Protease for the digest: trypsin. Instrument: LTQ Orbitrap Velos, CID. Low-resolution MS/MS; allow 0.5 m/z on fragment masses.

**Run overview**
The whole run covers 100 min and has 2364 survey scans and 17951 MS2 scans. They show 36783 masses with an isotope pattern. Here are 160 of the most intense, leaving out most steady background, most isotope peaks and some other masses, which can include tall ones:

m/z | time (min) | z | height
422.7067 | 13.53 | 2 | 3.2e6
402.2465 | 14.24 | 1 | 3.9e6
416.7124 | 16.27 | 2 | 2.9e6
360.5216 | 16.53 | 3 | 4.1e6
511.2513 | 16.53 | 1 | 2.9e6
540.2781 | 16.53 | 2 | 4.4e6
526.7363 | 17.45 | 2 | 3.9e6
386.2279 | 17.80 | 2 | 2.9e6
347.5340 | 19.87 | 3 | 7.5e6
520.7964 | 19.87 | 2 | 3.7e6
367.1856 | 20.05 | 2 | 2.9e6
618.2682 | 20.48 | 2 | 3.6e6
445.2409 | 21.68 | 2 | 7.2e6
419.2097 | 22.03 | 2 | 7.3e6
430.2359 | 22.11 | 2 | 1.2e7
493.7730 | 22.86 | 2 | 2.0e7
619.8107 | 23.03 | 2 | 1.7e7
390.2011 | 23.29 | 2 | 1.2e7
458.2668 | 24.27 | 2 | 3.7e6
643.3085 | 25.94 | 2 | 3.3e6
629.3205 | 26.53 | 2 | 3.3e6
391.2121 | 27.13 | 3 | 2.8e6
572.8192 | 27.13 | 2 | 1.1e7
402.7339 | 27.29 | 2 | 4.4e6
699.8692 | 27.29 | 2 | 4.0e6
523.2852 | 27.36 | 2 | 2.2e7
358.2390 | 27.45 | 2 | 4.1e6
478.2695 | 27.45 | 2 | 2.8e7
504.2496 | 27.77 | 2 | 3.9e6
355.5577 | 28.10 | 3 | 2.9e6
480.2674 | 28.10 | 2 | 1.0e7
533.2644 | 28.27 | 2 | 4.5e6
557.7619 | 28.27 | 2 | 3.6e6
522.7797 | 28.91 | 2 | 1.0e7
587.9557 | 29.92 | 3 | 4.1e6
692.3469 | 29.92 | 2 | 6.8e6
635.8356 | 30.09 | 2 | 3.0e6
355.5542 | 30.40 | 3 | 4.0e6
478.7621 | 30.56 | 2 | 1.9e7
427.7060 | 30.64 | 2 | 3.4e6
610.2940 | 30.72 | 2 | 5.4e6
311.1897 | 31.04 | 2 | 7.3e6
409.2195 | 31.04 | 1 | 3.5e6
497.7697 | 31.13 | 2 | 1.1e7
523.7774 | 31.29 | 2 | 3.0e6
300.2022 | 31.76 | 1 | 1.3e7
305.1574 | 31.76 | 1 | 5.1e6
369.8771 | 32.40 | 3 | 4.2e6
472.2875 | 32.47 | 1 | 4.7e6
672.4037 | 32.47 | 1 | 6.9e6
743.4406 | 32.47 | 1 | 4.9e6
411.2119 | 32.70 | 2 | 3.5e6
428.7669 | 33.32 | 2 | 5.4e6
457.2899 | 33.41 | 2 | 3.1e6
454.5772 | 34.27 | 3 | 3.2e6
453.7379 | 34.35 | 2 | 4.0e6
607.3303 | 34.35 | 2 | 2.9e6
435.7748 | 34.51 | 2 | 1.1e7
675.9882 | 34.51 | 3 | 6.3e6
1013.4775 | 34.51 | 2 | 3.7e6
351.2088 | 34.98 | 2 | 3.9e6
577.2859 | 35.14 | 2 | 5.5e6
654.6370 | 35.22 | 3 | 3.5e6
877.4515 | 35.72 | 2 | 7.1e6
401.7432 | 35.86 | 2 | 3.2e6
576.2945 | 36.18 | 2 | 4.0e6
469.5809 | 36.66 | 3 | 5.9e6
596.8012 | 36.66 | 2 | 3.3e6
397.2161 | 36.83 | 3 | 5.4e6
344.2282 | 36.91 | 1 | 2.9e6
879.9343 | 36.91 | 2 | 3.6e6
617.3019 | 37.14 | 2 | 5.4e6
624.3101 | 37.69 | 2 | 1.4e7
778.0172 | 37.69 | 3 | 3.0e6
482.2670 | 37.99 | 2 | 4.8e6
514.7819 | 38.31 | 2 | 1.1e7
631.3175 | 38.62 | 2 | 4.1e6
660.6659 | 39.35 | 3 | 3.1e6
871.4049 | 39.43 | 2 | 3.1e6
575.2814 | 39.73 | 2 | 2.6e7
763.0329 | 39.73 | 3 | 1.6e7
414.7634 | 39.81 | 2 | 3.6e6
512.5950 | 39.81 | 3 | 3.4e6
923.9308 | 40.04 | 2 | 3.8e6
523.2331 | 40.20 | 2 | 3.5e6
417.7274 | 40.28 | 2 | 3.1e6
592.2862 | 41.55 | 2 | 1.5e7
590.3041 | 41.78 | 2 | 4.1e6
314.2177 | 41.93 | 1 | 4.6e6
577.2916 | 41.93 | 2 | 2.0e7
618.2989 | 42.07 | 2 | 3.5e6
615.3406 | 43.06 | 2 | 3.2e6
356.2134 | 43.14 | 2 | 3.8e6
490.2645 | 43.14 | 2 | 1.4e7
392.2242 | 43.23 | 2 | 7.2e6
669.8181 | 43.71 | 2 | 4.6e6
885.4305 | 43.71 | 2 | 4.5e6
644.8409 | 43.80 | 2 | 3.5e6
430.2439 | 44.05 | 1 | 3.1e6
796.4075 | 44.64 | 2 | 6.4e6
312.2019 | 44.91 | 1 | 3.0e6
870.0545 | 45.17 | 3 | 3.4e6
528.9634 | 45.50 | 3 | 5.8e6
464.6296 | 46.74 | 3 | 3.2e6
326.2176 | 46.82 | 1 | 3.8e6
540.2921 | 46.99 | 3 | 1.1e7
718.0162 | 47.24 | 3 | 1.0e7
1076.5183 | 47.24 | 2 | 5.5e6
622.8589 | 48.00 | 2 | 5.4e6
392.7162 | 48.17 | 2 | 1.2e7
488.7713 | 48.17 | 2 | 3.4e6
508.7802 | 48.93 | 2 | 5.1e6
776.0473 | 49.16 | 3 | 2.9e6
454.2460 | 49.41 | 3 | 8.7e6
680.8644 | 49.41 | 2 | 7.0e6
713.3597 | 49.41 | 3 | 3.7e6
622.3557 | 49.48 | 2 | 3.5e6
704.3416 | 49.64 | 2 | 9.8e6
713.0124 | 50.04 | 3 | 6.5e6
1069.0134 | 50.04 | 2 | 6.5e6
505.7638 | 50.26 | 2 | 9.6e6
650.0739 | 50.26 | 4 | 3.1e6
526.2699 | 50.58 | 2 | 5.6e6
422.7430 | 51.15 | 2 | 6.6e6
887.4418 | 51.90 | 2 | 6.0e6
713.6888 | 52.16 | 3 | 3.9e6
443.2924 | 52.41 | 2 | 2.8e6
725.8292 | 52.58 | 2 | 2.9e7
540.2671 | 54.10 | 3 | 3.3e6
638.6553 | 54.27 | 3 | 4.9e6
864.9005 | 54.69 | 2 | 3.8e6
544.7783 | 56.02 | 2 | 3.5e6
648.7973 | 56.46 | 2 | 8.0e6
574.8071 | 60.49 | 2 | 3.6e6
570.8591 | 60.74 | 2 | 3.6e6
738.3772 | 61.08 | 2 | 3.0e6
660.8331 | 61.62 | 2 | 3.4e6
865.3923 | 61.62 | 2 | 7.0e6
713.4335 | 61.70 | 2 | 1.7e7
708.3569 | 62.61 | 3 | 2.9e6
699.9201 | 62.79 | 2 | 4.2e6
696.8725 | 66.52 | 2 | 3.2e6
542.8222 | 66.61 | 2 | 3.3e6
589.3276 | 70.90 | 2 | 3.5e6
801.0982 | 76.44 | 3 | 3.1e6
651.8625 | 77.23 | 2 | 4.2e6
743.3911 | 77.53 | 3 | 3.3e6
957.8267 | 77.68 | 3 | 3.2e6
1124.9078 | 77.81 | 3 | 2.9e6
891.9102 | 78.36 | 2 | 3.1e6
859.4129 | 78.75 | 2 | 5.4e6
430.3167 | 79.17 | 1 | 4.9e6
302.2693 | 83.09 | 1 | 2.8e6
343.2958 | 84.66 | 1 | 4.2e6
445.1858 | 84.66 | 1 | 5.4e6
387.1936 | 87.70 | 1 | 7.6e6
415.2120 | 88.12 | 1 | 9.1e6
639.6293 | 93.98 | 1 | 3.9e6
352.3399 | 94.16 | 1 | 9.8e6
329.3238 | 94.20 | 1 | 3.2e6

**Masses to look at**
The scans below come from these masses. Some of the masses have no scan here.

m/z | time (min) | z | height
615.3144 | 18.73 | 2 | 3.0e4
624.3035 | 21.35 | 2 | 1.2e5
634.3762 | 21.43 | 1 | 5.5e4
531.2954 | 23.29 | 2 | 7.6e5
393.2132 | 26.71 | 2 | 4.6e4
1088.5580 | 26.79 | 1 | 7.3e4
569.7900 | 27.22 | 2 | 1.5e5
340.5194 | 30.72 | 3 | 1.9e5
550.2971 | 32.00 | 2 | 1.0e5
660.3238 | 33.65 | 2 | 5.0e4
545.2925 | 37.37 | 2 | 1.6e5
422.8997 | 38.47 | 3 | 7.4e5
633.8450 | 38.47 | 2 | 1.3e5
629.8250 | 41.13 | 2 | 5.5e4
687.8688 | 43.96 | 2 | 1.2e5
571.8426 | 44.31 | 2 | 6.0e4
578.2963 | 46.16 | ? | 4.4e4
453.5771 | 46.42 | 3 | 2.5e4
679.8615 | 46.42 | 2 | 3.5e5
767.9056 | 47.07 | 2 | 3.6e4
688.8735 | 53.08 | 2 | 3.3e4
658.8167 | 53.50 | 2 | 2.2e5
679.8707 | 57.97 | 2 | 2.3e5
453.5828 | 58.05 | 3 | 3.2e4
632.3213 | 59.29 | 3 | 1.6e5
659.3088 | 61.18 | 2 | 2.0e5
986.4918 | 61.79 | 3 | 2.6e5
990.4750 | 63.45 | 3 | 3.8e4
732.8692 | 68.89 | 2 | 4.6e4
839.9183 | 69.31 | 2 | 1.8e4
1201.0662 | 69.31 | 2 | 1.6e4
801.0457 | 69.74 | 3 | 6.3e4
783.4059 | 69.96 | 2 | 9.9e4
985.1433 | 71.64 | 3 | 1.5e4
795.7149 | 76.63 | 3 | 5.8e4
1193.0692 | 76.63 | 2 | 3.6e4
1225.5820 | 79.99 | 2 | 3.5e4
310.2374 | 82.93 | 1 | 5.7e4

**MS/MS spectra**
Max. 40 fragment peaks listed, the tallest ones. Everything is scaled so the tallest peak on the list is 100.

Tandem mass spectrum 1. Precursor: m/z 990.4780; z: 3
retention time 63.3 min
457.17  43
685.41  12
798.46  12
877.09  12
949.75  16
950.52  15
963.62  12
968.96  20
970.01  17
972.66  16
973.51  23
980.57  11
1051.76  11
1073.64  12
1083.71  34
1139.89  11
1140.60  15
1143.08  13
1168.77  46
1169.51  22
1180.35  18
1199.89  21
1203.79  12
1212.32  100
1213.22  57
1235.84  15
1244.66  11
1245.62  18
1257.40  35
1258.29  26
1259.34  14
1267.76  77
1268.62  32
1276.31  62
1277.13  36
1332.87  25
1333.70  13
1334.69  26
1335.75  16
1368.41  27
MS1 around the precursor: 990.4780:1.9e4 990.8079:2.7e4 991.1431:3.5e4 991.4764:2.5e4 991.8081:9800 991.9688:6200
Peaks accounted for: y4 (457.17), y6 (685.41), y7 (798.46), y9 (1073.64), y11 (1245.62), y19^2+ (1083.71), y21^2+ (1168.77), y22^2+ (1212.32), y23^2+ (1276.31), y24^2+ (1332.87), y25^2+ (1368.41), b21^2+ (1143.08), b22^2+ (1199.89), b23^2+ (1257.40)
Candidate sequences: {"YAAIQSGIM[Oxidation]STIHAYTGDQM[Oxidation]ILDGPQR": "almost certain"}

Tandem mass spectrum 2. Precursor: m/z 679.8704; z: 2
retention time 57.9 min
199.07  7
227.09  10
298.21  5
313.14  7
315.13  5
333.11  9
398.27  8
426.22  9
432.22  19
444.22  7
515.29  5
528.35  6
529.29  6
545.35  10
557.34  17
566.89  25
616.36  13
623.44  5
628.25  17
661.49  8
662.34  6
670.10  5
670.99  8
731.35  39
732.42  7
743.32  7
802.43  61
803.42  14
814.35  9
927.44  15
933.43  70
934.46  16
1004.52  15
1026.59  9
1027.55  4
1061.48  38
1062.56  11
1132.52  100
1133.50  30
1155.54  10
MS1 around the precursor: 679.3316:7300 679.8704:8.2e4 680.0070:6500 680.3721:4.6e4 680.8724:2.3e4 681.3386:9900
Peaks accounted for: y3 (333.11), y4 (432.22), y5 (545.35), y6 (616.36), y7 (731.35), y8 (802.43), y9 (933.43), y10 (1004.52), y11 (1061.48), y12 (1132.52), y12^2+ (566.89), y13^2+ (623.44), b2 (227.09), b3 (298.21), b5 (426.22), b6 (557.34), b7 (628.25), b8 (743.32), b9 (814.35), b10 (927.44), b11 (1026.59), b12 (1155.54), y3-H2O (315.13), y5-NH3 (528.35), a2 (199.07), a5 (398.27), a6 (529.29), prec-H2O^2+ (670.99), y7 isotope (732.42), y8 isotope (803.42), y9 isotope (934.46), b11 isotope (1027.55), y11 isotope (1062.56), y12 isotope (1133.50)
Candidate sequences: {"LIAGAMADAIVEGK": "almost certain"}

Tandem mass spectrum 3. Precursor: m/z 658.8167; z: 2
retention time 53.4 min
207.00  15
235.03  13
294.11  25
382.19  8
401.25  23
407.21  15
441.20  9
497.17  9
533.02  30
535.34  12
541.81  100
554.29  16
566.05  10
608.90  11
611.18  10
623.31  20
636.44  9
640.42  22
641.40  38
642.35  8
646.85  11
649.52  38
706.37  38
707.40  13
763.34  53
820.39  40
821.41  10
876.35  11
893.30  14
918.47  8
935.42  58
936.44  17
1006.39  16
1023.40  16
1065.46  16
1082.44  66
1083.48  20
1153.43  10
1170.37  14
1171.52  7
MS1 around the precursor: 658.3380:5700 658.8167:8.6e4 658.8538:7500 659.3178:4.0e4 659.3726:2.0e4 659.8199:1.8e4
Peaks accounted for: y2 (294.11), y3 (407.21), y4 (535.34), y6 (706.37), y7 (820.39), y8 (935.42), y9 (1082.44), y9^2+ (541.81), y10^2+ (623.31), b2 (235.03), b3 (382.19), b4 (497.17), b5 (611.18), b9 (1023.40), b10 (1170.37), y8-NH3 (918.47), y9-NH3 (1065.46), b8-NH3 (893.30), b9-NH3 (1006.39), b10-NH3 (1153.43), a2 (207.00), prec-H2O^2+ (649.52), y6 isotope (707.40), y7 isotope (821.41), y8 isotope (936.44), y9 isotope (1083.48), b10 isotope (1171.52)
Candidate sequences: {"AYFDNGNQIFK": "almost certain"}

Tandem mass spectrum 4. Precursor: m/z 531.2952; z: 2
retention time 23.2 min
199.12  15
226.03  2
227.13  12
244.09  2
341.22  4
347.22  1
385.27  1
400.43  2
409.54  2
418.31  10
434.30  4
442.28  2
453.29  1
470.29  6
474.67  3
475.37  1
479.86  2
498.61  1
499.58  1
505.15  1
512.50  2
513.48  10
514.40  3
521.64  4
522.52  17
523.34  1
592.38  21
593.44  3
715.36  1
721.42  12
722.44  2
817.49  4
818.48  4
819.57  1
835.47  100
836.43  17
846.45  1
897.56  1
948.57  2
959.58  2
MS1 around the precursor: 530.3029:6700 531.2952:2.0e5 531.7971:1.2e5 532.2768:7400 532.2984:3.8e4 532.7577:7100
Peaks accounted for: y3 (347.22), y4 (434.30), y6 (592.38), y7 (721.42), y8 (835.47), y8^2+ (418.31), y9^2+ (474.67), b2 (227.13), b3 (341.22), b4 (470.29), b7 (715.36), y8-H2O (817.49), y8-NH3 (818.48), a2 (199.12), prec-H2O^2+ (522.52), y6 isotope (593.44), y7 isotope (722.44), y8-NH3 isotope (819.57), y8 isotope (836.43)
Candidate sequences: {"LINEGTSTVK": "almost certain"}

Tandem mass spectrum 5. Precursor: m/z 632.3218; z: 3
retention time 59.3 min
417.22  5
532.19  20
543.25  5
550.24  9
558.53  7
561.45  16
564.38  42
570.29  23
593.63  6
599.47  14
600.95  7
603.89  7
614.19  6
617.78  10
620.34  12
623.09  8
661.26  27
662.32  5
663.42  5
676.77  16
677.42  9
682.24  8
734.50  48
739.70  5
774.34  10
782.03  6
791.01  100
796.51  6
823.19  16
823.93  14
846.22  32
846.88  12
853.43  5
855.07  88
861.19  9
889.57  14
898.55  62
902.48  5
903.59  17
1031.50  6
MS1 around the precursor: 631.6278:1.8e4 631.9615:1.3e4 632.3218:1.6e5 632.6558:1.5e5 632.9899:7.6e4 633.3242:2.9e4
Peaks accounted for: y3 (417.22), y4 (532.19), y5 (661.26), y6 (774.34), y7 (902.48), y14^2+ (855.07), b10^2+ (561.45), b11^2+ (617.78), b12^2+ (682.24), b13^2+ (739.70), b15^2+ (861.19), y5 isotope (662.32)
Candidate sequences: {"NAGHAERTRQLEDELR": "highly likely"}

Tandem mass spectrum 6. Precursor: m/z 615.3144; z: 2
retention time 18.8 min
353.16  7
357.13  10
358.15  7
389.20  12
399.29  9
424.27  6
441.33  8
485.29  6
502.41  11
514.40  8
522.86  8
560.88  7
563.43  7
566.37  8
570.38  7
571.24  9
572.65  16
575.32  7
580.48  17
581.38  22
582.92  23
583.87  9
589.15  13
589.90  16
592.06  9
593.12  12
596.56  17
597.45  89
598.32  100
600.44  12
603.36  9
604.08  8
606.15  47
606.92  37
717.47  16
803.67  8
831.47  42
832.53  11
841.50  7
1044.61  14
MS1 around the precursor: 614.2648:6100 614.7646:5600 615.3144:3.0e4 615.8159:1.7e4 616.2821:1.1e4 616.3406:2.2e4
Peaks accounted for: y4 (389.20), y5 (502.41), y7 (717.47), y8 (831.47), y10 (1044.61), y10^2+ (522.86), b4 (399.29), b6 (600.44), b8 (841.50), prec-H2O^2+ (606.15), y8 isotope (832.53)
Candidate sequences: {"GQNVNSQINAGK": "almost certain"}

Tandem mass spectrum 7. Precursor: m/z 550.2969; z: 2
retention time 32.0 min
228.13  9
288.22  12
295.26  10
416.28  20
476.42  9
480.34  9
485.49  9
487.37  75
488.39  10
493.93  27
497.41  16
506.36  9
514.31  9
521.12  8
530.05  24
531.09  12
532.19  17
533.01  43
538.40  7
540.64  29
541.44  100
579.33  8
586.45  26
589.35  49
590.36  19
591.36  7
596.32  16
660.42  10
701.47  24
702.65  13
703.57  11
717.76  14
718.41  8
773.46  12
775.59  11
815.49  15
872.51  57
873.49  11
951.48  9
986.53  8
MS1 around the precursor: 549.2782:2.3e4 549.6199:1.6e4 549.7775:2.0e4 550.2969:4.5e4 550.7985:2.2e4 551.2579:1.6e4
Peaks accounted for: y2 (288.22), y3 (416.28), y4 (487.37), y5 (586.45), y6 (701.47), y7 (815.49), y8 (872.51), y9 (986.53), y9^2+ (493.93), b2 (228.13), b5 (514.31), b6-NH3 (596.32), prec-H2O^2+ (541.44), y4 isotope (488.39), y6 isotope (702.65), y8 isotope (873.49)
Candidate sequences: {"INGNDVAQIR": "almost certain"}

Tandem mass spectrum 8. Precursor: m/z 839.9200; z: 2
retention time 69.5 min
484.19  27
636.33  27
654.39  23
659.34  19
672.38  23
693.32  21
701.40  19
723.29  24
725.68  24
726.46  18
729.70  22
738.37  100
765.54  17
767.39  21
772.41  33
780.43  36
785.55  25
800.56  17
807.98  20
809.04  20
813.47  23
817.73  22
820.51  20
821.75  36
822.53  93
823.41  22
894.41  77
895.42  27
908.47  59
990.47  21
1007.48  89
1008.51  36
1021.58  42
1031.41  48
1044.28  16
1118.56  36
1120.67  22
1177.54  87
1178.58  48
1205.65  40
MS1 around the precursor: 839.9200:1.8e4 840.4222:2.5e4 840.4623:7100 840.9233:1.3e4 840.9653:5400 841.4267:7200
Peaks accounted for: y7 (693.32), y8 (780.43), y9 (894.41), y10 (1007.48), y11 (1120.67), y12 (1177.54), b7 (672.38), b8 (785.55), y10-NH3 (990.47), b5-H2O (484.19), b7-H2O (654.39), b8-H2O (767.39), y9 isotope (895.42), y10 isotope (1008.51), y12 isotope (1178.58)
Candidate sequences: {"DISSVGILNSAMDAGTK": "highly likely"}

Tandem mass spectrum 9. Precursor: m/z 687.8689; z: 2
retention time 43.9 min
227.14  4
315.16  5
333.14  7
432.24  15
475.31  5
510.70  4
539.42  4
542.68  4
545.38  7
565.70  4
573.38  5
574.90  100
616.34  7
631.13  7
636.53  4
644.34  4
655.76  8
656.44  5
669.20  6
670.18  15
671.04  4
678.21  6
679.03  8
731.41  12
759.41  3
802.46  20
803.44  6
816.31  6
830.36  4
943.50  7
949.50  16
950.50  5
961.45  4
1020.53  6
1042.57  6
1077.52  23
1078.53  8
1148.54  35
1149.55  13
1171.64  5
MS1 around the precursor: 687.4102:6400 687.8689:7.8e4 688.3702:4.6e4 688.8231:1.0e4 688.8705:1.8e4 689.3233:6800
Against scan 2, the neutral mass is about 16.00 Da heavier. The peaks in common include that scan's b2, y3, y4, y5, y6, y7 and y8. Moved by the same mass: that scan's b6 to 573.38, b7 to 644.34, b8 to 759.41, b9 to 830.36, b10 to 943.50.
Peaks accounted for: y3 (333.14), y4 (432.24), y5 (545.38), y6 (616.34), y7 (731.41), y8 (802.46), y9 (949.50), y9^2+ (475.31), y10 (1020.53), y10^2+ (510.70), y11 (1077.52), y11^2+ (539.42), y12 (1148.54), y12^2+ (574.90), b2 (227.14), b6 (573.38), b7 (644.34), b8 (759.41), b9 (830.36), b10 (943.50), b11 (1042.57), b12 (1171.64), y3-H2O (315.16), prec-H2O^2+ (679.03), y8 isotope (803.44), y9 isotope (950.50), y11 isotope (1078.53), y12 isotope (1149.55)
Candidate sequences: {"LIAGAM[Oxidation]ADAIVEGK": "almost certain"}

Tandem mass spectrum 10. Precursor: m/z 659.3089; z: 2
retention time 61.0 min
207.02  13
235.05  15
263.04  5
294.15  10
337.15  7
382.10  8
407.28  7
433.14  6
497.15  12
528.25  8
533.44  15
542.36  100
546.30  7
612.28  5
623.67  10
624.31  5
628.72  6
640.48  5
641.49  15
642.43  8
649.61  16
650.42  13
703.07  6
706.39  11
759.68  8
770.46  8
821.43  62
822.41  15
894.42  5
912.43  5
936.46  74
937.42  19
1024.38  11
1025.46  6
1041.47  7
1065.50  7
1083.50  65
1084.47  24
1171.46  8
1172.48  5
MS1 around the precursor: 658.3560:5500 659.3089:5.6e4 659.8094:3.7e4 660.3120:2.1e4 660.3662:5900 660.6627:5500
Against scan 3, the neutral mass is about 0.98 Da heavier. Recurring here: scan 3's b2, b3, b4, y2, y3, y6 and y10^2+.
Peaks accounted for: y2 (294.15), y3 (407.28), y6 (706.39), y7 (821.43), y8 (936.46), y9 (1083.50), y9^2+ (542.36), y10^2+ (623.67), b2 (235.05), b3 (382.10), b4 (497.15), b5 (612.28), b9 (1024.38), b10 (1171.46), y9-H2O (1065.50), y9-H2O^2+ (533.44), b8-NH3 (894.42), a2 (207.02), y7 isotope (822.41), y8 isotope (937.42), b9 isotope (1025.46), y9 isotope (1084.47), b10 isotope (1172.48)
Candidate sequences: {"AYFDN[Deamidated]GNQIFK": "almost certain"}

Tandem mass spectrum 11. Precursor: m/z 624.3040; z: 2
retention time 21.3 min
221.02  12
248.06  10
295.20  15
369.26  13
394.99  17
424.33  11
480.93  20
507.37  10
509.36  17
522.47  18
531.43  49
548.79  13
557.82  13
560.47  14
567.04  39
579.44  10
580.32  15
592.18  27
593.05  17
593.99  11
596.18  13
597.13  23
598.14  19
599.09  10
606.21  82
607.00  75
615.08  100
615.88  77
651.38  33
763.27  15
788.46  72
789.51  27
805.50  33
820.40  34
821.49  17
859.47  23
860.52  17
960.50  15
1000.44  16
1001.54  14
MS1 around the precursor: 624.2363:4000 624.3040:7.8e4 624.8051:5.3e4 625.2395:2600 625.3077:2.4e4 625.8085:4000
Peaks accounted for: y2 (248.06), y5 (580.32), y6 (651.38), y7 (788.46), y7^2+ (394.99), y8 (859.47), y9 (960.50), y9^2+ (480.93), y10^2+ (531.43), y11^2+ (567.04), b6 (597.13), b10 (1000.44), y10-H2O^2+ (522.47), prec-H2O^2+ (615.08), y7 isotope (789.51)
Candidate sequences: {"DATTAHANFATK": "almost certain"}

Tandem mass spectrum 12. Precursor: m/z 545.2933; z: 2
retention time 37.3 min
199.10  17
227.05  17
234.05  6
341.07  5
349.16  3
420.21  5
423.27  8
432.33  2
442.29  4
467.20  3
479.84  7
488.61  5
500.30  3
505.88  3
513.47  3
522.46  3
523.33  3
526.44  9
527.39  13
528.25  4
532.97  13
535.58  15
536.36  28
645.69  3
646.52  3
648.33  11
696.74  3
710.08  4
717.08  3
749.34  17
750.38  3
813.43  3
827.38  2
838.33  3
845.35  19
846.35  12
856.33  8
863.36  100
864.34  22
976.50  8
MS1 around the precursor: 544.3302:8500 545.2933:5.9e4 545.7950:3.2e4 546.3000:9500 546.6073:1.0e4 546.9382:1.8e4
Peaks accounted for: y2 (234.05), y3 (349.16), y4 (420.21), y5 (532.97), y6 (648.33), y7 (749.34), y8 (863.36), y8^2+ (432.33), y9 (976.50), y9^2+ (488.61), b2 (227.05), b3 (341.07), b4 (442.29), b8 (856.33), y8-H2O (845.35), b8-H2O (838.33), a2 (199.10), prec-H2O^2+ (536.36), y7 isotope (750.38), y8-H2O isotope (846.35), y8 isotope (864.34)
Candidate sequences: {"ILNTDLADSK": "almost certain"}

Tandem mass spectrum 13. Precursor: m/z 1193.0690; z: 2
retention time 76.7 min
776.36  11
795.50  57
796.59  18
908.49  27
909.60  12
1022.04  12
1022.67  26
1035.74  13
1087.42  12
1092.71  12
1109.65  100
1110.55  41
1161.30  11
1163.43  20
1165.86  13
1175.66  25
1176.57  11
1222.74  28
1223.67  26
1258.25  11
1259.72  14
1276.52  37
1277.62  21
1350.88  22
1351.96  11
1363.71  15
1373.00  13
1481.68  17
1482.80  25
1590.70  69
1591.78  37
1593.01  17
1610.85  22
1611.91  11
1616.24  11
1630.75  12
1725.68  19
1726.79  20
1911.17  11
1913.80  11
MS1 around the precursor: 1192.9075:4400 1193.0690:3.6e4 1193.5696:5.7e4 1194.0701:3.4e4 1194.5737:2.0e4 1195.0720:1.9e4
Peaks accounted for: y7 (795.50), y8 (908.49), y9 (1022.67), y10 (1109.65), y11 (1222.74), y12 (1350.88), y13 (1481.68), y14 (1610.85), y15 (1725.68), b10 (1163.43), b11 (1276.52), b12 (1363.71), b14 (1590.70), y10-NH3 (1092.71), b11-NH3 (1259.72), b15-NH3 (1630.75), y7 isotope (796.59), y8 isotope (909.60), y10 isotope (1110.55), y11 isotope (1223.67), b11 isotope (1277.62), y12 isotope (1351.96), b14 isotope (1591.78), y14 isotope (1611.91), y15 isotope (1726.79)
Candidate sequences: {"NM[Oxidation]VDALDEMQISNIGTYVIDK": "highly likely"}

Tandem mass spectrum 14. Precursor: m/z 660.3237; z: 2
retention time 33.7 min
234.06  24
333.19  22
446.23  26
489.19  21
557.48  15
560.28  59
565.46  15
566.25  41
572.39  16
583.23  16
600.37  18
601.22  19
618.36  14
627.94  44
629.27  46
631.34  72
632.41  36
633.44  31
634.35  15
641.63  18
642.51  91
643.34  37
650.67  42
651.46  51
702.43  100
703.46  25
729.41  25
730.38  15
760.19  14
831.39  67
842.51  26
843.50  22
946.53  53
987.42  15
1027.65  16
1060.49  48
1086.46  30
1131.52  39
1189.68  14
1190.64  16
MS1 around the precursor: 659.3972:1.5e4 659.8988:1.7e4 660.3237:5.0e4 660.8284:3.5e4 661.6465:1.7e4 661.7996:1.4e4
Peaks accounted for: y2 (234.06), y3 (333.19), y4 (446.23), y5 (560.28), y6 (631.34), y7 (702.43), y8 (831.39), y9 (946.53), y10 (1060.49), y11 (1131.52), y11^2+ (566.25), b5 (489.19), b8 (760.19), b10 (987.42), b11 (1086.46), y11-H2O^2+ (557.48), b6-NH3 (601.22), prec-H2O^2+ (651.46), y6 isotope (632.41), y7 isotope (703.46)
Candidate sequences: {"TSANDEAANLVSK": "almost certain"}

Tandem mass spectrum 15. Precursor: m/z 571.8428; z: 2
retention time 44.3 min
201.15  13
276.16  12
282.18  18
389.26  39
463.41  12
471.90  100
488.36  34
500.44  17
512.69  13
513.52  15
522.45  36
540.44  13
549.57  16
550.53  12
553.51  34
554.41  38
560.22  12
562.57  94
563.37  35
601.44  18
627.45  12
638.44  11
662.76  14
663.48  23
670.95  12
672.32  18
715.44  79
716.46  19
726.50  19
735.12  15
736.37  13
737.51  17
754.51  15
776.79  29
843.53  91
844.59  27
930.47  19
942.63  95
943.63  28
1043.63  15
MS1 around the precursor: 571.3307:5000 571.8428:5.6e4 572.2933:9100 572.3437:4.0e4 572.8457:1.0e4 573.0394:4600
Peaks accounted for: y2 (276.16), y3 (389.26), y4 (488.36), y5 (601.44), y6 (715.44), y7 (843.53), y8 (942.63), y8^2+ (471.90), y9 (1043.63), y9^2+ (522.45), b2 (201.15), b7 (754.51), y9-H2O^2+ (513.52), b3-H2O (282.18), b6-NH3 (638.44), b7-NH3 (737.51), a6 (627.45), a7 (726.50), prec-H2O^2+ (562.57), y6 isotope (716.46), y7 isotope (844.59), y8 isotope (943.63)
Candidate sequences: {"VTVQNLVIEK": "almost certain"}

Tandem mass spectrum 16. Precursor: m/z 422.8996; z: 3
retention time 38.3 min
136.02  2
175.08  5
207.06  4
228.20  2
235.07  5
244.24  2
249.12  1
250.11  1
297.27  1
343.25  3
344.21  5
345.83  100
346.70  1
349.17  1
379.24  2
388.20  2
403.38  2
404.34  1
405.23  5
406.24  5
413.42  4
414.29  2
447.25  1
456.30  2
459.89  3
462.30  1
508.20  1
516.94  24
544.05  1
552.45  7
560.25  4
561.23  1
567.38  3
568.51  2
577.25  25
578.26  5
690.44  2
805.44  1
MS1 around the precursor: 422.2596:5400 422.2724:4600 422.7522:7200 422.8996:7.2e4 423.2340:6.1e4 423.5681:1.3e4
Peaks accounted for: y3 (343.25), y6 (690.44), y6^2+ (345.83), y7 (805.44), y8^2+ (459.89), y9^2+ (516.94), b2 (235.07), b3^2+ (175.08), b5 (577.25), b7^2+ (406.24), b5-NH3 (560.25), a2 (207.06), b5-NH3 isotope (561.23), b5 isotope (578.26)
Candidate sequences: {"YANLDPHIVPK": "almost certain"}

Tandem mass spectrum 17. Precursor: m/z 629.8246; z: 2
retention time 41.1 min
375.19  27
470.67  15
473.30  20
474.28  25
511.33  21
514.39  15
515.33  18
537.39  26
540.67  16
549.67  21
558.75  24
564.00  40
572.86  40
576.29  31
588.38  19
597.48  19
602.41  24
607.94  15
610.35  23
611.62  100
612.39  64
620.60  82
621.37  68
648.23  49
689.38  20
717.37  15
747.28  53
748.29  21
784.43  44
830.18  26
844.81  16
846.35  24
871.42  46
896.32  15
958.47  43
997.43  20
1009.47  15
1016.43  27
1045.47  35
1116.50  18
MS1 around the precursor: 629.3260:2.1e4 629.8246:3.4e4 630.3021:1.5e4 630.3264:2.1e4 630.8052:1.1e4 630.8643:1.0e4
Peaks accounted for: y3 (375.19), y4 (474.28), y6 (784.43), y7 (871.42), y8 (958.47), y9 (1045.47), y10 (1116.50), y10^2+ (558.75), y9-H2O^2+ (514.39), prec-H2O^2+ (620.60)
Candidate sequences: {"AAASSSYFVVTR": "almost certain"}

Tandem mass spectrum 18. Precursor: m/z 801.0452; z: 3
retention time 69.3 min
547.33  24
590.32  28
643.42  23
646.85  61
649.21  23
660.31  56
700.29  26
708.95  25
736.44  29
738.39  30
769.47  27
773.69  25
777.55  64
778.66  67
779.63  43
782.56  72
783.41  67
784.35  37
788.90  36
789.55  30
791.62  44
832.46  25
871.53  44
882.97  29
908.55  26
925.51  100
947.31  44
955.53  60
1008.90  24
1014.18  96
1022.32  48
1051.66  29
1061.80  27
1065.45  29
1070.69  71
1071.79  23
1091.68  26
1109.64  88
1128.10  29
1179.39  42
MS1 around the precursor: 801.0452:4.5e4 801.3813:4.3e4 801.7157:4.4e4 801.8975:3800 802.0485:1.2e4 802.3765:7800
Compared with scan 13, this peptide measures about 15.99 Da heavier. Shared peaks include scan 13's y8, y9 and y10. Shifted by that mass: that scan's b10 to 1179.39.
Peaks accounted for: y6 (738.39), y8 (908.55), y9 (1022.32), y10 (1109.64), y15^2+ (871.53), b5 (547.33), b6 (660.31), b10 (1179.39), b10^2+ (590.32), b11^2+ (646.85), b15^2+ (832.46), b16^2+ (882.97), b18^2+ (1014.18), b20^2+ (1128.10), b17-H2O^2+ (955.53), y19^2+ or b19^2+ (1070.69)
Candidate sequences: {"NM[Oxidation]VDALDEM[Oxidation]QISNIGTYVIDK": "highly likely"}

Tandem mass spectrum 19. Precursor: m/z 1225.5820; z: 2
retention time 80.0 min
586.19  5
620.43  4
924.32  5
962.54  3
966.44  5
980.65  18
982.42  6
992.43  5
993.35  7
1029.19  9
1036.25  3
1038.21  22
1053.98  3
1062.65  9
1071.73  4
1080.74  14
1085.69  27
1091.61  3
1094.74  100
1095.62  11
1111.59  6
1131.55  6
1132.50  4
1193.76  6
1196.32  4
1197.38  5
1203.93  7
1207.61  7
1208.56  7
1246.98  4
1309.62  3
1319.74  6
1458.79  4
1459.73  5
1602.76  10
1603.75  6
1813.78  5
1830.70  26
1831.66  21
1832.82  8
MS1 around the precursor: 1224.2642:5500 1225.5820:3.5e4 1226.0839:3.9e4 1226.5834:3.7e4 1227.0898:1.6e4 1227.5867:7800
Peaks accounted for: y5 (620.43), y10 (1131.55), y13 (1458.79), y20^2+ (1111.59), b9 (992.43), b12 (1319.74), b17 (1830.70), b19^2+ (1038.21), b20^2+ (1094.74), y19-H2O^2+ (1053.98), b19-H2O^2+ (1029.19), b20-H2O^2+ (1085.69), y10 isotope (1132.50), b17 isotope (1831.66)
Candidate sequences: {"LDPSDAM[Oxidation]FVDVIHTDSAPFIPF": "highly likely"}

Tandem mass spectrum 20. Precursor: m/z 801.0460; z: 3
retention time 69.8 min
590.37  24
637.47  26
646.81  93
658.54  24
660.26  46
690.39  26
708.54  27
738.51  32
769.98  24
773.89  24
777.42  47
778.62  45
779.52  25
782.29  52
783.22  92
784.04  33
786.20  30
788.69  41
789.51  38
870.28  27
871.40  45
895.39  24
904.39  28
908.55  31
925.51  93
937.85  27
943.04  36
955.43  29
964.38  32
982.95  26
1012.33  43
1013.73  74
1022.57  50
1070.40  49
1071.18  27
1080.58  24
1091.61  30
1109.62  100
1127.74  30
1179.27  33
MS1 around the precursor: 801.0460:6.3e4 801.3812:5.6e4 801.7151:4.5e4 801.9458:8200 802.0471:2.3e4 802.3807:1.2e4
Same precursor as scan 18 and at about the same time. Recurring here: that scan's b6, b10^2+, b11^2+, y6, y8, y9, y10 and y15^2+.
Peaks accounted for: y5 (637.47), y6 (738.51), y8 (908.55), y9 (1022.57), y10 (1109.62), y15^2+ (871.40), b6 (660.26), b8 (904.39), b10^2+ (590.37), b11^2+ (646.81), b12^2+ (690.39), b17^2+ (964.38), y10-H2O (1091.61), b17-H2O^2+ (955.43), b19^2+ or y19^2+ (1070.40)
Candidate sequences: {"NM[Oxidation]VDALDEM[Oxidation]QISNIGTYVIDK": "highly likely"}

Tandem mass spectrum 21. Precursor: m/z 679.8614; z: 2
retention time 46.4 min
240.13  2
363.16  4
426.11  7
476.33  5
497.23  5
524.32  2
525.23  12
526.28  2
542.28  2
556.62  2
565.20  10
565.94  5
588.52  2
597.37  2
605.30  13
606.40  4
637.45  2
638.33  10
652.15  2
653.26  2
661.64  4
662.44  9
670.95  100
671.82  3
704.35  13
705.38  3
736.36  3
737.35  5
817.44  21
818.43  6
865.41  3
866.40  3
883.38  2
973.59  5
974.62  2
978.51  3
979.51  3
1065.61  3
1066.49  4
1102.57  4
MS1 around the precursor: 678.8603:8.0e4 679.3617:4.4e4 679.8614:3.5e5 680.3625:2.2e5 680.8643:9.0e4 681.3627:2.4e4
Peaks accounted for: y3 (363.16), y4 (476.33), y5 (605.30), y6 (704.35), y7 (817.44), y9 (973.59), y10 (1102.57), b5 (542.28), b8 (883.38), b2-NH3 (240.13), b4-NH3 (426.11), b5-H2O (524.32), b5-NH3 (525.23), b6-H2O (637.45), b6-NH3 (638.33), b7-H2O (736.36), b7-NH3 (737.35), b8-H2O (865.41), b8-NH3 (866.40), b9-H2O (978.51), b9-NH3 (979.51), b10-H2O (1065.61), b10-NH3 (1066.49), prec-H2O^2+ (670.95), b5-NH3 isotope (526.28), y5 isotope (606.40), y6 isotope (705.38), y7 isotope (818.43), y9 isotope (974.62)
Candidate sequences: {"QQEGVIVELSKE": "highly likely", "QQEGVIVEISKE": "less likely"}
The sequence fits with Ile and with Leu.

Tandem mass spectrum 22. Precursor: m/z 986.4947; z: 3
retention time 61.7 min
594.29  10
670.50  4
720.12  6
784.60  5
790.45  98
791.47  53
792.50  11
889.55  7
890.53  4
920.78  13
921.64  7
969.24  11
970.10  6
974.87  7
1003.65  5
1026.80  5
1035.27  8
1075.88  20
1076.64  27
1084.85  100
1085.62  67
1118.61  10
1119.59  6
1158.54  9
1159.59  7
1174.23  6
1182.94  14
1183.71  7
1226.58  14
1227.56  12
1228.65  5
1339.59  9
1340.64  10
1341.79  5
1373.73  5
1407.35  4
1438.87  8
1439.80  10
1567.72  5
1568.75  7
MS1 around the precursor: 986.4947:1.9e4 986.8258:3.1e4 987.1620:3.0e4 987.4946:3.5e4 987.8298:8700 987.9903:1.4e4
Peaks accounted for: y6 (594.29), y8 (790.45), y9 (889.55), y10 (1003.65), y11 (1118.61), b10 (1226.58), b11 (1339.59), b11^2+ (670.50), b12 (1438.87), b12^2+ (720.12), b13 (1567.72), b13^2+ (784.60), b16^2+ (920.78), b18^2+ (1035.27), b19^2+ (1084.85), b21^2+ (1182.94), y14-NH3 (1373.73), b17-H2O^2+ (969.24), b19-H2O^2+ or b19-NH3^2+ (1075.88), y8 isotope (791.47), y9 isotope (890.53), y11 isotope (1119.59), b10 isotope (1227.56)
Candidate sequences: {"IITDYKDYDVLVEGNTDNVPVSTTSAK": "highly likely"}

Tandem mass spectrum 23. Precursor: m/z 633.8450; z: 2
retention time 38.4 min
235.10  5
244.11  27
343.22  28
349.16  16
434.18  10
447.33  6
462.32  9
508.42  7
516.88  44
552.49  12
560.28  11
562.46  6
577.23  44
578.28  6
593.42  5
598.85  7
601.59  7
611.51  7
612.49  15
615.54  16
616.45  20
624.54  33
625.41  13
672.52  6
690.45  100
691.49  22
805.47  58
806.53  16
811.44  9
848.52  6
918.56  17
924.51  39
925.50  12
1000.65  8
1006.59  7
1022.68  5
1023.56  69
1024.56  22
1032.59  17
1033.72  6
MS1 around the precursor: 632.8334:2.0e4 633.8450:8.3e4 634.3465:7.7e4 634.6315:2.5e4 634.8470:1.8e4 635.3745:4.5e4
Same neutral mass as scan 16, in a different charge state and at about the same time. Shared peaks include scan 16's b2, b5, y3, y6, y7 and y9^2+.
Peaks accounted for: y2 (244.11), y3 (343.22), y5 (593.42), y6 (690.45), y7 (805.47), y8 (918.56), y9 (1032.59), y9^2+ (516.88), y10^2+ (552.49), b2 (235.10), b3 (349.16), b4 (462.32), b5 (577.23), b7 (811.44), b8 (924.51), b9 (1023.56), y6-H2O (672.52), b5-NH3 (560.28), b9-NH3 (1006.59), a4 (434.18), prec-H2O^2+ (624.54), b5 isotope (578.28), y6 isotope (691.49), y7 isotope (806.53), b8 isotope (925.50), b9 isotope (1024.56), y9 isotope (1033.72)
Candidate sequences: {"YANLDPHIVPK": "almost certain"}

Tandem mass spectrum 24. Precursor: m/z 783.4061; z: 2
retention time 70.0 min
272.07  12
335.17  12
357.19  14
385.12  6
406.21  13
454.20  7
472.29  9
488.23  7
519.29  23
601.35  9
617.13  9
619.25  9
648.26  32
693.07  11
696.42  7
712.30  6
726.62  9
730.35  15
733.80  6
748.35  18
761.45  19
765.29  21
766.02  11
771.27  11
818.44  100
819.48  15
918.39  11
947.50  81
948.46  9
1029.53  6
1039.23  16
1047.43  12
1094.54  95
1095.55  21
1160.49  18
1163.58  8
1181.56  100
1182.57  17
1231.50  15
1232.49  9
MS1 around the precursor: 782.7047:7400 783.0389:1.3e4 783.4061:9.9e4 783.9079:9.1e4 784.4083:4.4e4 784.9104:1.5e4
Peaks accounted for: y3 (335.17), y4 (406.21), y5 (519.29), y6 (648.26), y7 (761.45), y8 (818.44), y9 (947.50), y10 (1094.54), y11 (1181.56), y14^2+ (733.80), b3 (272.07), b4 (385.12), b5 (472.29), b6 (619.25), b7 (748.35), b9 (918.39), b10 (1047.43), b11 (1160.49), b12 (1231.50), y11-H2O (1163.58), y13-H2O^2+ (696.42), b5-H2O (454.20), b6-H2O (601.35), b7-H2O (730.35), b10-H2O (1029.53), a4 (357.19), y8 isotope (819.48), y9 isotope (948.46), y10 isotope (1095.55), y11 isotope (1182.57), b12 isotope (1232.49)
Candidate sequences: {"VGDLSFEGLELATSK": "almost certain"}

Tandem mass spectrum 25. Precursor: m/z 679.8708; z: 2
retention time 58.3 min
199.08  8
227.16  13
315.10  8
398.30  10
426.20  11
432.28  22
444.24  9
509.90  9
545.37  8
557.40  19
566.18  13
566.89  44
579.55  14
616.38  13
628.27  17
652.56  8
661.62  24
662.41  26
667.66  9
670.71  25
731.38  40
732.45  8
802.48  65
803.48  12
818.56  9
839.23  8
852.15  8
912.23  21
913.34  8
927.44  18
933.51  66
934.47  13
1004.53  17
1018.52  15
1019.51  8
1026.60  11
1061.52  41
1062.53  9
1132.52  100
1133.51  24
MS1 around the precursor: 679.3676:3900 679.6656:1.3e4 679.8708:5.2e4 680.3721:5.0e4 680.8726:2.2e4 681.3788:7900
The same precursor as scan 2 and at about the same time. Shared peaks include that scan's y6, y7, y8, y9, y10, y11, y12 and y12^2+.
Peaks accounted for: y4 (432.28), y5 (545.37), y6 (616.38), y7 (731.38), y8 (802.48), y9 (933.51), y10 (1004.53), y11 (1061.52), y12 (1132.52), y12^2+ (566.89), b2 (227.16), b5 (426.20), b6 (557.40), b7 (628.27), b10 (927.44), b11 (1026.60), y3-H2O (315.10), a2 (199.08), a5 (398.30), prec-H2O^2+ (670.71), y7 isotope (732.45), y8 isotope (803.48), y9 isotope (934.47), y11 isotope (1062.53), y12 isotope (1133.51)
Candidate sequences: {"LIAGAMADAIVEGK": "almost certain"}

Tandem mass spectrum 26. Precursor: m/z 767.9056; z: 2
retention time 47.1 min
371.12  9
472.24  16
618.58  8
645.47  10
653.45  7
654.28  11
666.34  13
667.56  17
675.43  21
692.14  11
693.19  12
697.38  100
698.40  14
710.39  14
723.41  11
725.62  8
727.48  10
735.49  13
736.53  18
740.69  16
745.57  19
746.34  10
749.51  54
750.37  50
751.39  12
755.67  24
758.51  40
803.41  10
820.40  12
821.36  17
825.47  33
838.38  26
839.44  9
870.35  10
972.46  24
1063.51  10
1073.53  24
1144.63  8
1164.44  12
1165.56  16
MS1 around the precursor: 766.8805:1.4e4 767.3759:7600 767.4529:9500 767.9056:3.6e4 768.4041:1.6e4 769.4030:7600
Peaks accounted for: y3 (371.12), y4 (472.24), y7 (697.38), y8 (825.47), y9 (972.46), y10 (1073.53), y11 (1144.63), y12^2+ (654.28), b6 (710.39), b7 (838.38), b10 (1063.51), b11 (1164.44), b7-H2O (820.40), b7-NH3 (821.36), prec-H2O^2+ (758.51), y7 isotope (698.40), b7 isotope (839.44)
Candidate sequences: {"LNYATFQPGATPVR": "almost certain"}

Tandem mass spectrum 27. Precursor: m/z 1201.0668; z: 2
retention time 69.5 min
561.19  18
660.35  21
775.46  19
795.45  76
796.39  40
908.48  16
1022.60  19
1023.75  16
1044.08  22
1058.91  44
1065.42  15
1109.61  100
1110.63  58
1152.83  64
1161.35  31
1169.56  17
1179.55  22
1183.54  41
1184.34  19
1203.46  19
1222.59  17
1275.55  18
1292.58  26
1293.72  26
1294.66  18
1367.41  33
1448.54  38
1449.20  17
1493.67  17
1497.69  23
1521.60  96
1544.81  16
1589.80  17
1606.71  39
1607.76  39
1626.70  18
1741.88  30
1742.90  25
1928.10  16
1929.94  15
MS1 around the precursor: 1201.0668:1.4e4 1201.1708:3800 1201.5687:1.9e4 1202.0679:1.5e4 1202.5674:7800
Same neutral mass as scan 20, at another charge and at about the same time. Recurring here: that scan's b6, y8, y9 and y10.
Peaks accounted for: y7 (795.45), y8 (908.48), y9 (1022.60), y10 (1109.61), y11 (1222.59), y13 (1497.69), y14 (1626.70), y15 (1741.88), b6 (660.35), b7 (775.46), b10 (1179.55), b11 (1292.58), b13 (1493.67), b14 (1606.71), b11-NH3 (1275.55), b14-NH3 (1589.80), y7 isotope (796.39), y10 isotope (1110.63), b11 isotope (1293.72), b14 isotope (1607.76), y15 isotope (1742.90)
Candidate sequences: {"NM[Oxidation]VDALDEM[Oxidation]QISNIGTYVIDK": "highly likely"}

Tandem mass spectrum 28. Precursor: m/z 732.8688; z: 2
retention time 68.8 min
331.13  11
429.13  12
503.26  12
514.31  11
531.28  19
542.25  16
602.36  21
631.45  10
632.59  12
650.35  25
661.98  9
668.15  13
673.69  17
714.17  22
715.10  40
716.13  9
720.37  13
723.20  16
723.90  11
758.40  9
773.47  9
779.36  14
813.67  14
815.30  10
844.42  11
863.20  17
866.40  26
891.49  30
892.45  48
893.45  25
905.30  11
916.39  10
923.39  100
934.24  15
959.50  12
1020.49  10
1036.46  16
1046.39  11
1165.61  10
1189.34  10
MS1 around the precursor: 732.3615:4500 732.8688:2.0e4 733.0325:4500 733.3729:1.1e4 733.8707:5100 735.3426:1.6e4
Peaks accounted for: y4 (503.26), y5 (650.35), y6 (779.36), y7 (866.40), y8 (923.39), y9 (1036.46), y10 (1165.61), b4 (429.13), b5 (542.25), b8 (815.30), a5 (514.31), prec-H2O^2+ (723.90)
Candidate sequences: {"GLEEIGSEFNLTR": "almost certain"}

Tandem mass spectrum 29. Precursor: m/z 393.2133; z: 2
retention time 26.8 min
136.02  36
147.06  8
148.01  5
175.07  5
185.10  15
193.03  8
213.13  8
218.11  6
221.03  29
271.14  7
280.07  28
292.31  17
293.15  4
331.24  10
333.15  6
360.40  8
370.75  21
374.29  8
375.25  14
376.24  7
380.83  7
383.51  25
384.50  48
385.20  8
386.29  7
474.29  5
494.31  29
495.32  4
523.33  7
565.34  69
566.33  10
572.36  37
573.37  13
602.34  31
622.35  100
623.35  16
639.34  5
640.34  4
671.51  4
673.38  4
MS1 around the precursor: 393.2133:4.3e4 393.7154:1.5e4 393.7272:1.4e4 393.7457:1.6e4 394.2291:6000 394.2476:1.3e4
Peaks accounted for: y1 (147.06), y2 (218.11), y3 (331.24), y4 (494.31), y5 (565.34), y6 (622.35), b2 (221.03), b3 (292.31), b6 (639.34), a2 (193.03), prec-H2O^2+ (384.50), y4 isotope (495.32), y5 isotope (566.33), y6 isotope (623.35)
Candidate sequences: {"YGAYLAK": "almost certain"}

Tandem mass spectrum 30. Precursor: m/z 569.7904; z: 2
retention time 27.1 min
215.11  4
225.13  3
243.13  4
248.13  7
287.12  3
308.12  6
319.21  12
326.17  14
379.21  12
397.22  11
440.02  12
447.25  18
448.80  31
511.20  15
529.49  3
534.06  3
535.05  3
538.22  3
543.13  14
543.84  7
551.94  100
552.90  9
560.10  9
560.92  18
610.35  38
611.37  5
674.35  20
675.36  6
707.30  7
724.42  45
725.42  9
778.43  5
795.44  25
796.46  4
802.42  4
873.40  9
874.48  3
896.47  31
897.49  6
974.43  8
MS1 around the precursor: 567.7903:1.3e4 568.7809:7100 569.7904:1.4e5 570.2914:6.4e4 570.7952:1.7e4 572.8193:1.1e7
Peaks accounted for: y2 (248.13), y3 (319.21), y4 (447.25), y5 (610.35), y6 (724.42), y7 (795.44), y8 (896.47), y8^2+ (448.80), b2 (243.13), y6-NH3 (707.30), y7-NH3 (778.43), b2-H2O (225.13), b3-H2O (326.17), b4-H2O (397.22), b5-H2O (511.20), b6-H2O (674.35), b7-H2O (802.42), b8-H2O (873.40), b9-H2O (974.43), a2 (215.11), prec-H2O^2+ (560.92), y5 isotope (611.37), y6 isotope (725.42), y7 isotope (796.46), y8 isotope (897.49)
Candidate sequences: {"ELTANYQATK": "almost certain"}

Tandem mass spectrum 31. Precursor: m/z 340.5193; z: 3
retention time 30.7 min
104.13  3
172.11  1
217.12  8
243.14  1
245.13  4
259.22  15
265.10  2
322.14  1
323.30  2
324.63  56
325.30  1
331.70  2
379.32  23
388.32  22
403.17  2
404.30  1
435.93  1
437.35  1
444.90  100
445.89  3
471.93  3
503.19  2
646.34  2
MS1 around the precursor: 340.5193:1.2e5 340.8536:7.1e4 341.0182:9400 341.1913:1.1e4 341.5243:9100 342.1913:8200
Peaks accounted for: y5 (646.34), y6^2+ (388.32), y7^2+ (444.90), b2 (245.13), b4 (503.19), y6-H2O^2+ (379.32), a2 (217.12)
Candidate sequences: {"MLEELKEK": "almost certain"}

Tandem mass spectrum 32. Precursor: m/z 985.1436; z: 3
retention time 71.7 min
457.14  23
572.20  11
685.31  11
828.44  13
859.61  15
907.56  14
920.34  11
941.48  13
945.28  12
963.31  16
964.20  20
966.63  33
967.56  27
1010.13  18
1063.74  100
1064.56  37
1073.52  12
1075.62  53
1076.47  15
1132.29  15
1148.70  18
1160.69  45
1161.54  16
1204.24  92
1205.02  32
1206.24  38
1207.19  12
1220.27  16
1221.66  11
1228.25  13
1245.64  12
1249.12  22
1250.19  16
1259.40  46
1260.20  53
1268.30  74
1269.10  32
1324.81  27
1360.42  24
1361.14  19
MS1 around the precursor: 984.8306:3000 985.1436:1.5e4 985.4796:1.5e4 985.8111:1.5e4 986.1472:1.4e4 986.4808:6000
Against scan 1, the neutral mass is about 16.00 Da lighter. Shared peaks include that scan's y4, y6, y9 and y11. Moved by the same mass, divided by the ion's charge: that scan's b23^2+ to 1249.12, y19^2+ to 1075.62, y21^2+ to 1160.69, y22^2+ to 1204.24, y23^2+ to 1268.30.
Peaks accounted for: y4 (457.14), y5 (572.20), y6 (685.31), y8 (945.28), y9 (1073.52), y11 (1245.64), y15^2+ (859.61), y17^2+ (966.63), y18^2+ (1010.13), y19^2+ (1075.62), y20^2+ (1132.29), y21^2+ (1160.69), y22^2+ (1204.24), y23^2+ (1268.30), y24^2+ (1324.81), y25^2+ (1360.42), b23^2+ (1249.12)
Candidate sequences: {"YAAIQSGIMSTIHAYTGDQM[Oxidation]ILDGPQR": "almost certain"}

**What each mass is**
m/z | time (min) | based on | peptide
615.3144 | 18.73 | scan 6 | GQNVNSQINAGK
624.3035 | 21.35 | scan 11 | DATTAHANFATK
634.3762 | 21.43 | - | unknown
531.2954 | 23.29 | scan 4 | LINEGTSTVK
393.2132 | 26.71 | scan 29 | YGAYLAK
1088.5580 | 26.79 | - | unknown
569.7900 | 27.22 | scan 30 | ELTANYQATK
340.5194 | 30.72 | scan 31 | MLEELKEK
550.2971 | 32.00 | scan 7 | INGNDVAQIR
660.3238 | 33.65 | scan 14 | TSANDEAANLVSK
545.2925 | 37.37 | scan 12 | ILNTDLADSK
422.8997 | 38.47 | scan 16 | YANLDPHIVPK
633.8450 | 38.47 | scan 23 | YANLDPHIVPK
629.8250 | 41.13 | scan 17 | AAASSSYFVVTR
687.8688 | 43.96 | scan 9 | LIAGAM[Oxidation]ADAIVEGK
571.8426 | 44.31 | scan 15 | VTVQNLVIEK
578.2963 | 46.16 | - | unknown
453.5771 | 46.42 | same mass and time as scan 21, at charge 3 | QQEGVIVELSKE
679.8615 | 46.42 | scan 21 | QQEGVIVELSKE
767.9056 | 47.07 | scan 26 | LNYATFQPGATPVR
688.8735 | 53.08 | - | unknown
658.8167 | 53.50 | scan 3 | AYFDNGNQIFK
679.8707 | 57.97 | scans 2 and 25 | LIAGAMADAIVEGK
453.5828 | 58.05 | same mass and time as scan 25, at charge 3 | LIAGAMADAIVEGK
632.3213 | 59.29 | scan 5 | NAGHAERTRQLEDELR
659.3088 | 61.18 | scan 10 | AYFDN[Deamidated]GNQIFK
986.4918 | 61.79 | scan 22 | IITDYKDYDVLVEGNTDNVPVSTTSAK
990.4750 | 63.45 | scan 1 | YAAIQSGIM[Oxidation]STIHAYTGDQM[Oxidation]ILDGPQR
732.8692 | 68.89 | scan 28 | GLEEIGSEFNLTR
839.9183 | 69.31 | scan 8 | DISSVGILNSAMDAGTK
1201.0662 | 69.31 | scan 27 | NM[Oxidation]VDALDEM[Oxidation]QISNIGTYVIDK
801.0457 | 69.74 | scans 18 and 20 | NM[Oxidation]VDALDEM[Oxidation]QISNIGTYVIDK
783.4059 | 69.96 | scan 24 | VGDLSFEGLELATSK
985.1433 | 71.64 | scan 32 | YAAIQSGIMSTIHAYTGDQM[Oxidation]ILDGPQR
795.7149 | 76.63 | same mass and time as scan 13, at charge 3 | NM[Oxidation]VDALDEMQISNIGTYVIDK
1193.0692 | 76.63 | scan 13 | NM[Oxidation]VDALDEMQISNIGTYVIDK
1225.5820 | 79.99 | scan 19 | LDPSDAM[Oxidation]FVDVIHTDSAPFIPF
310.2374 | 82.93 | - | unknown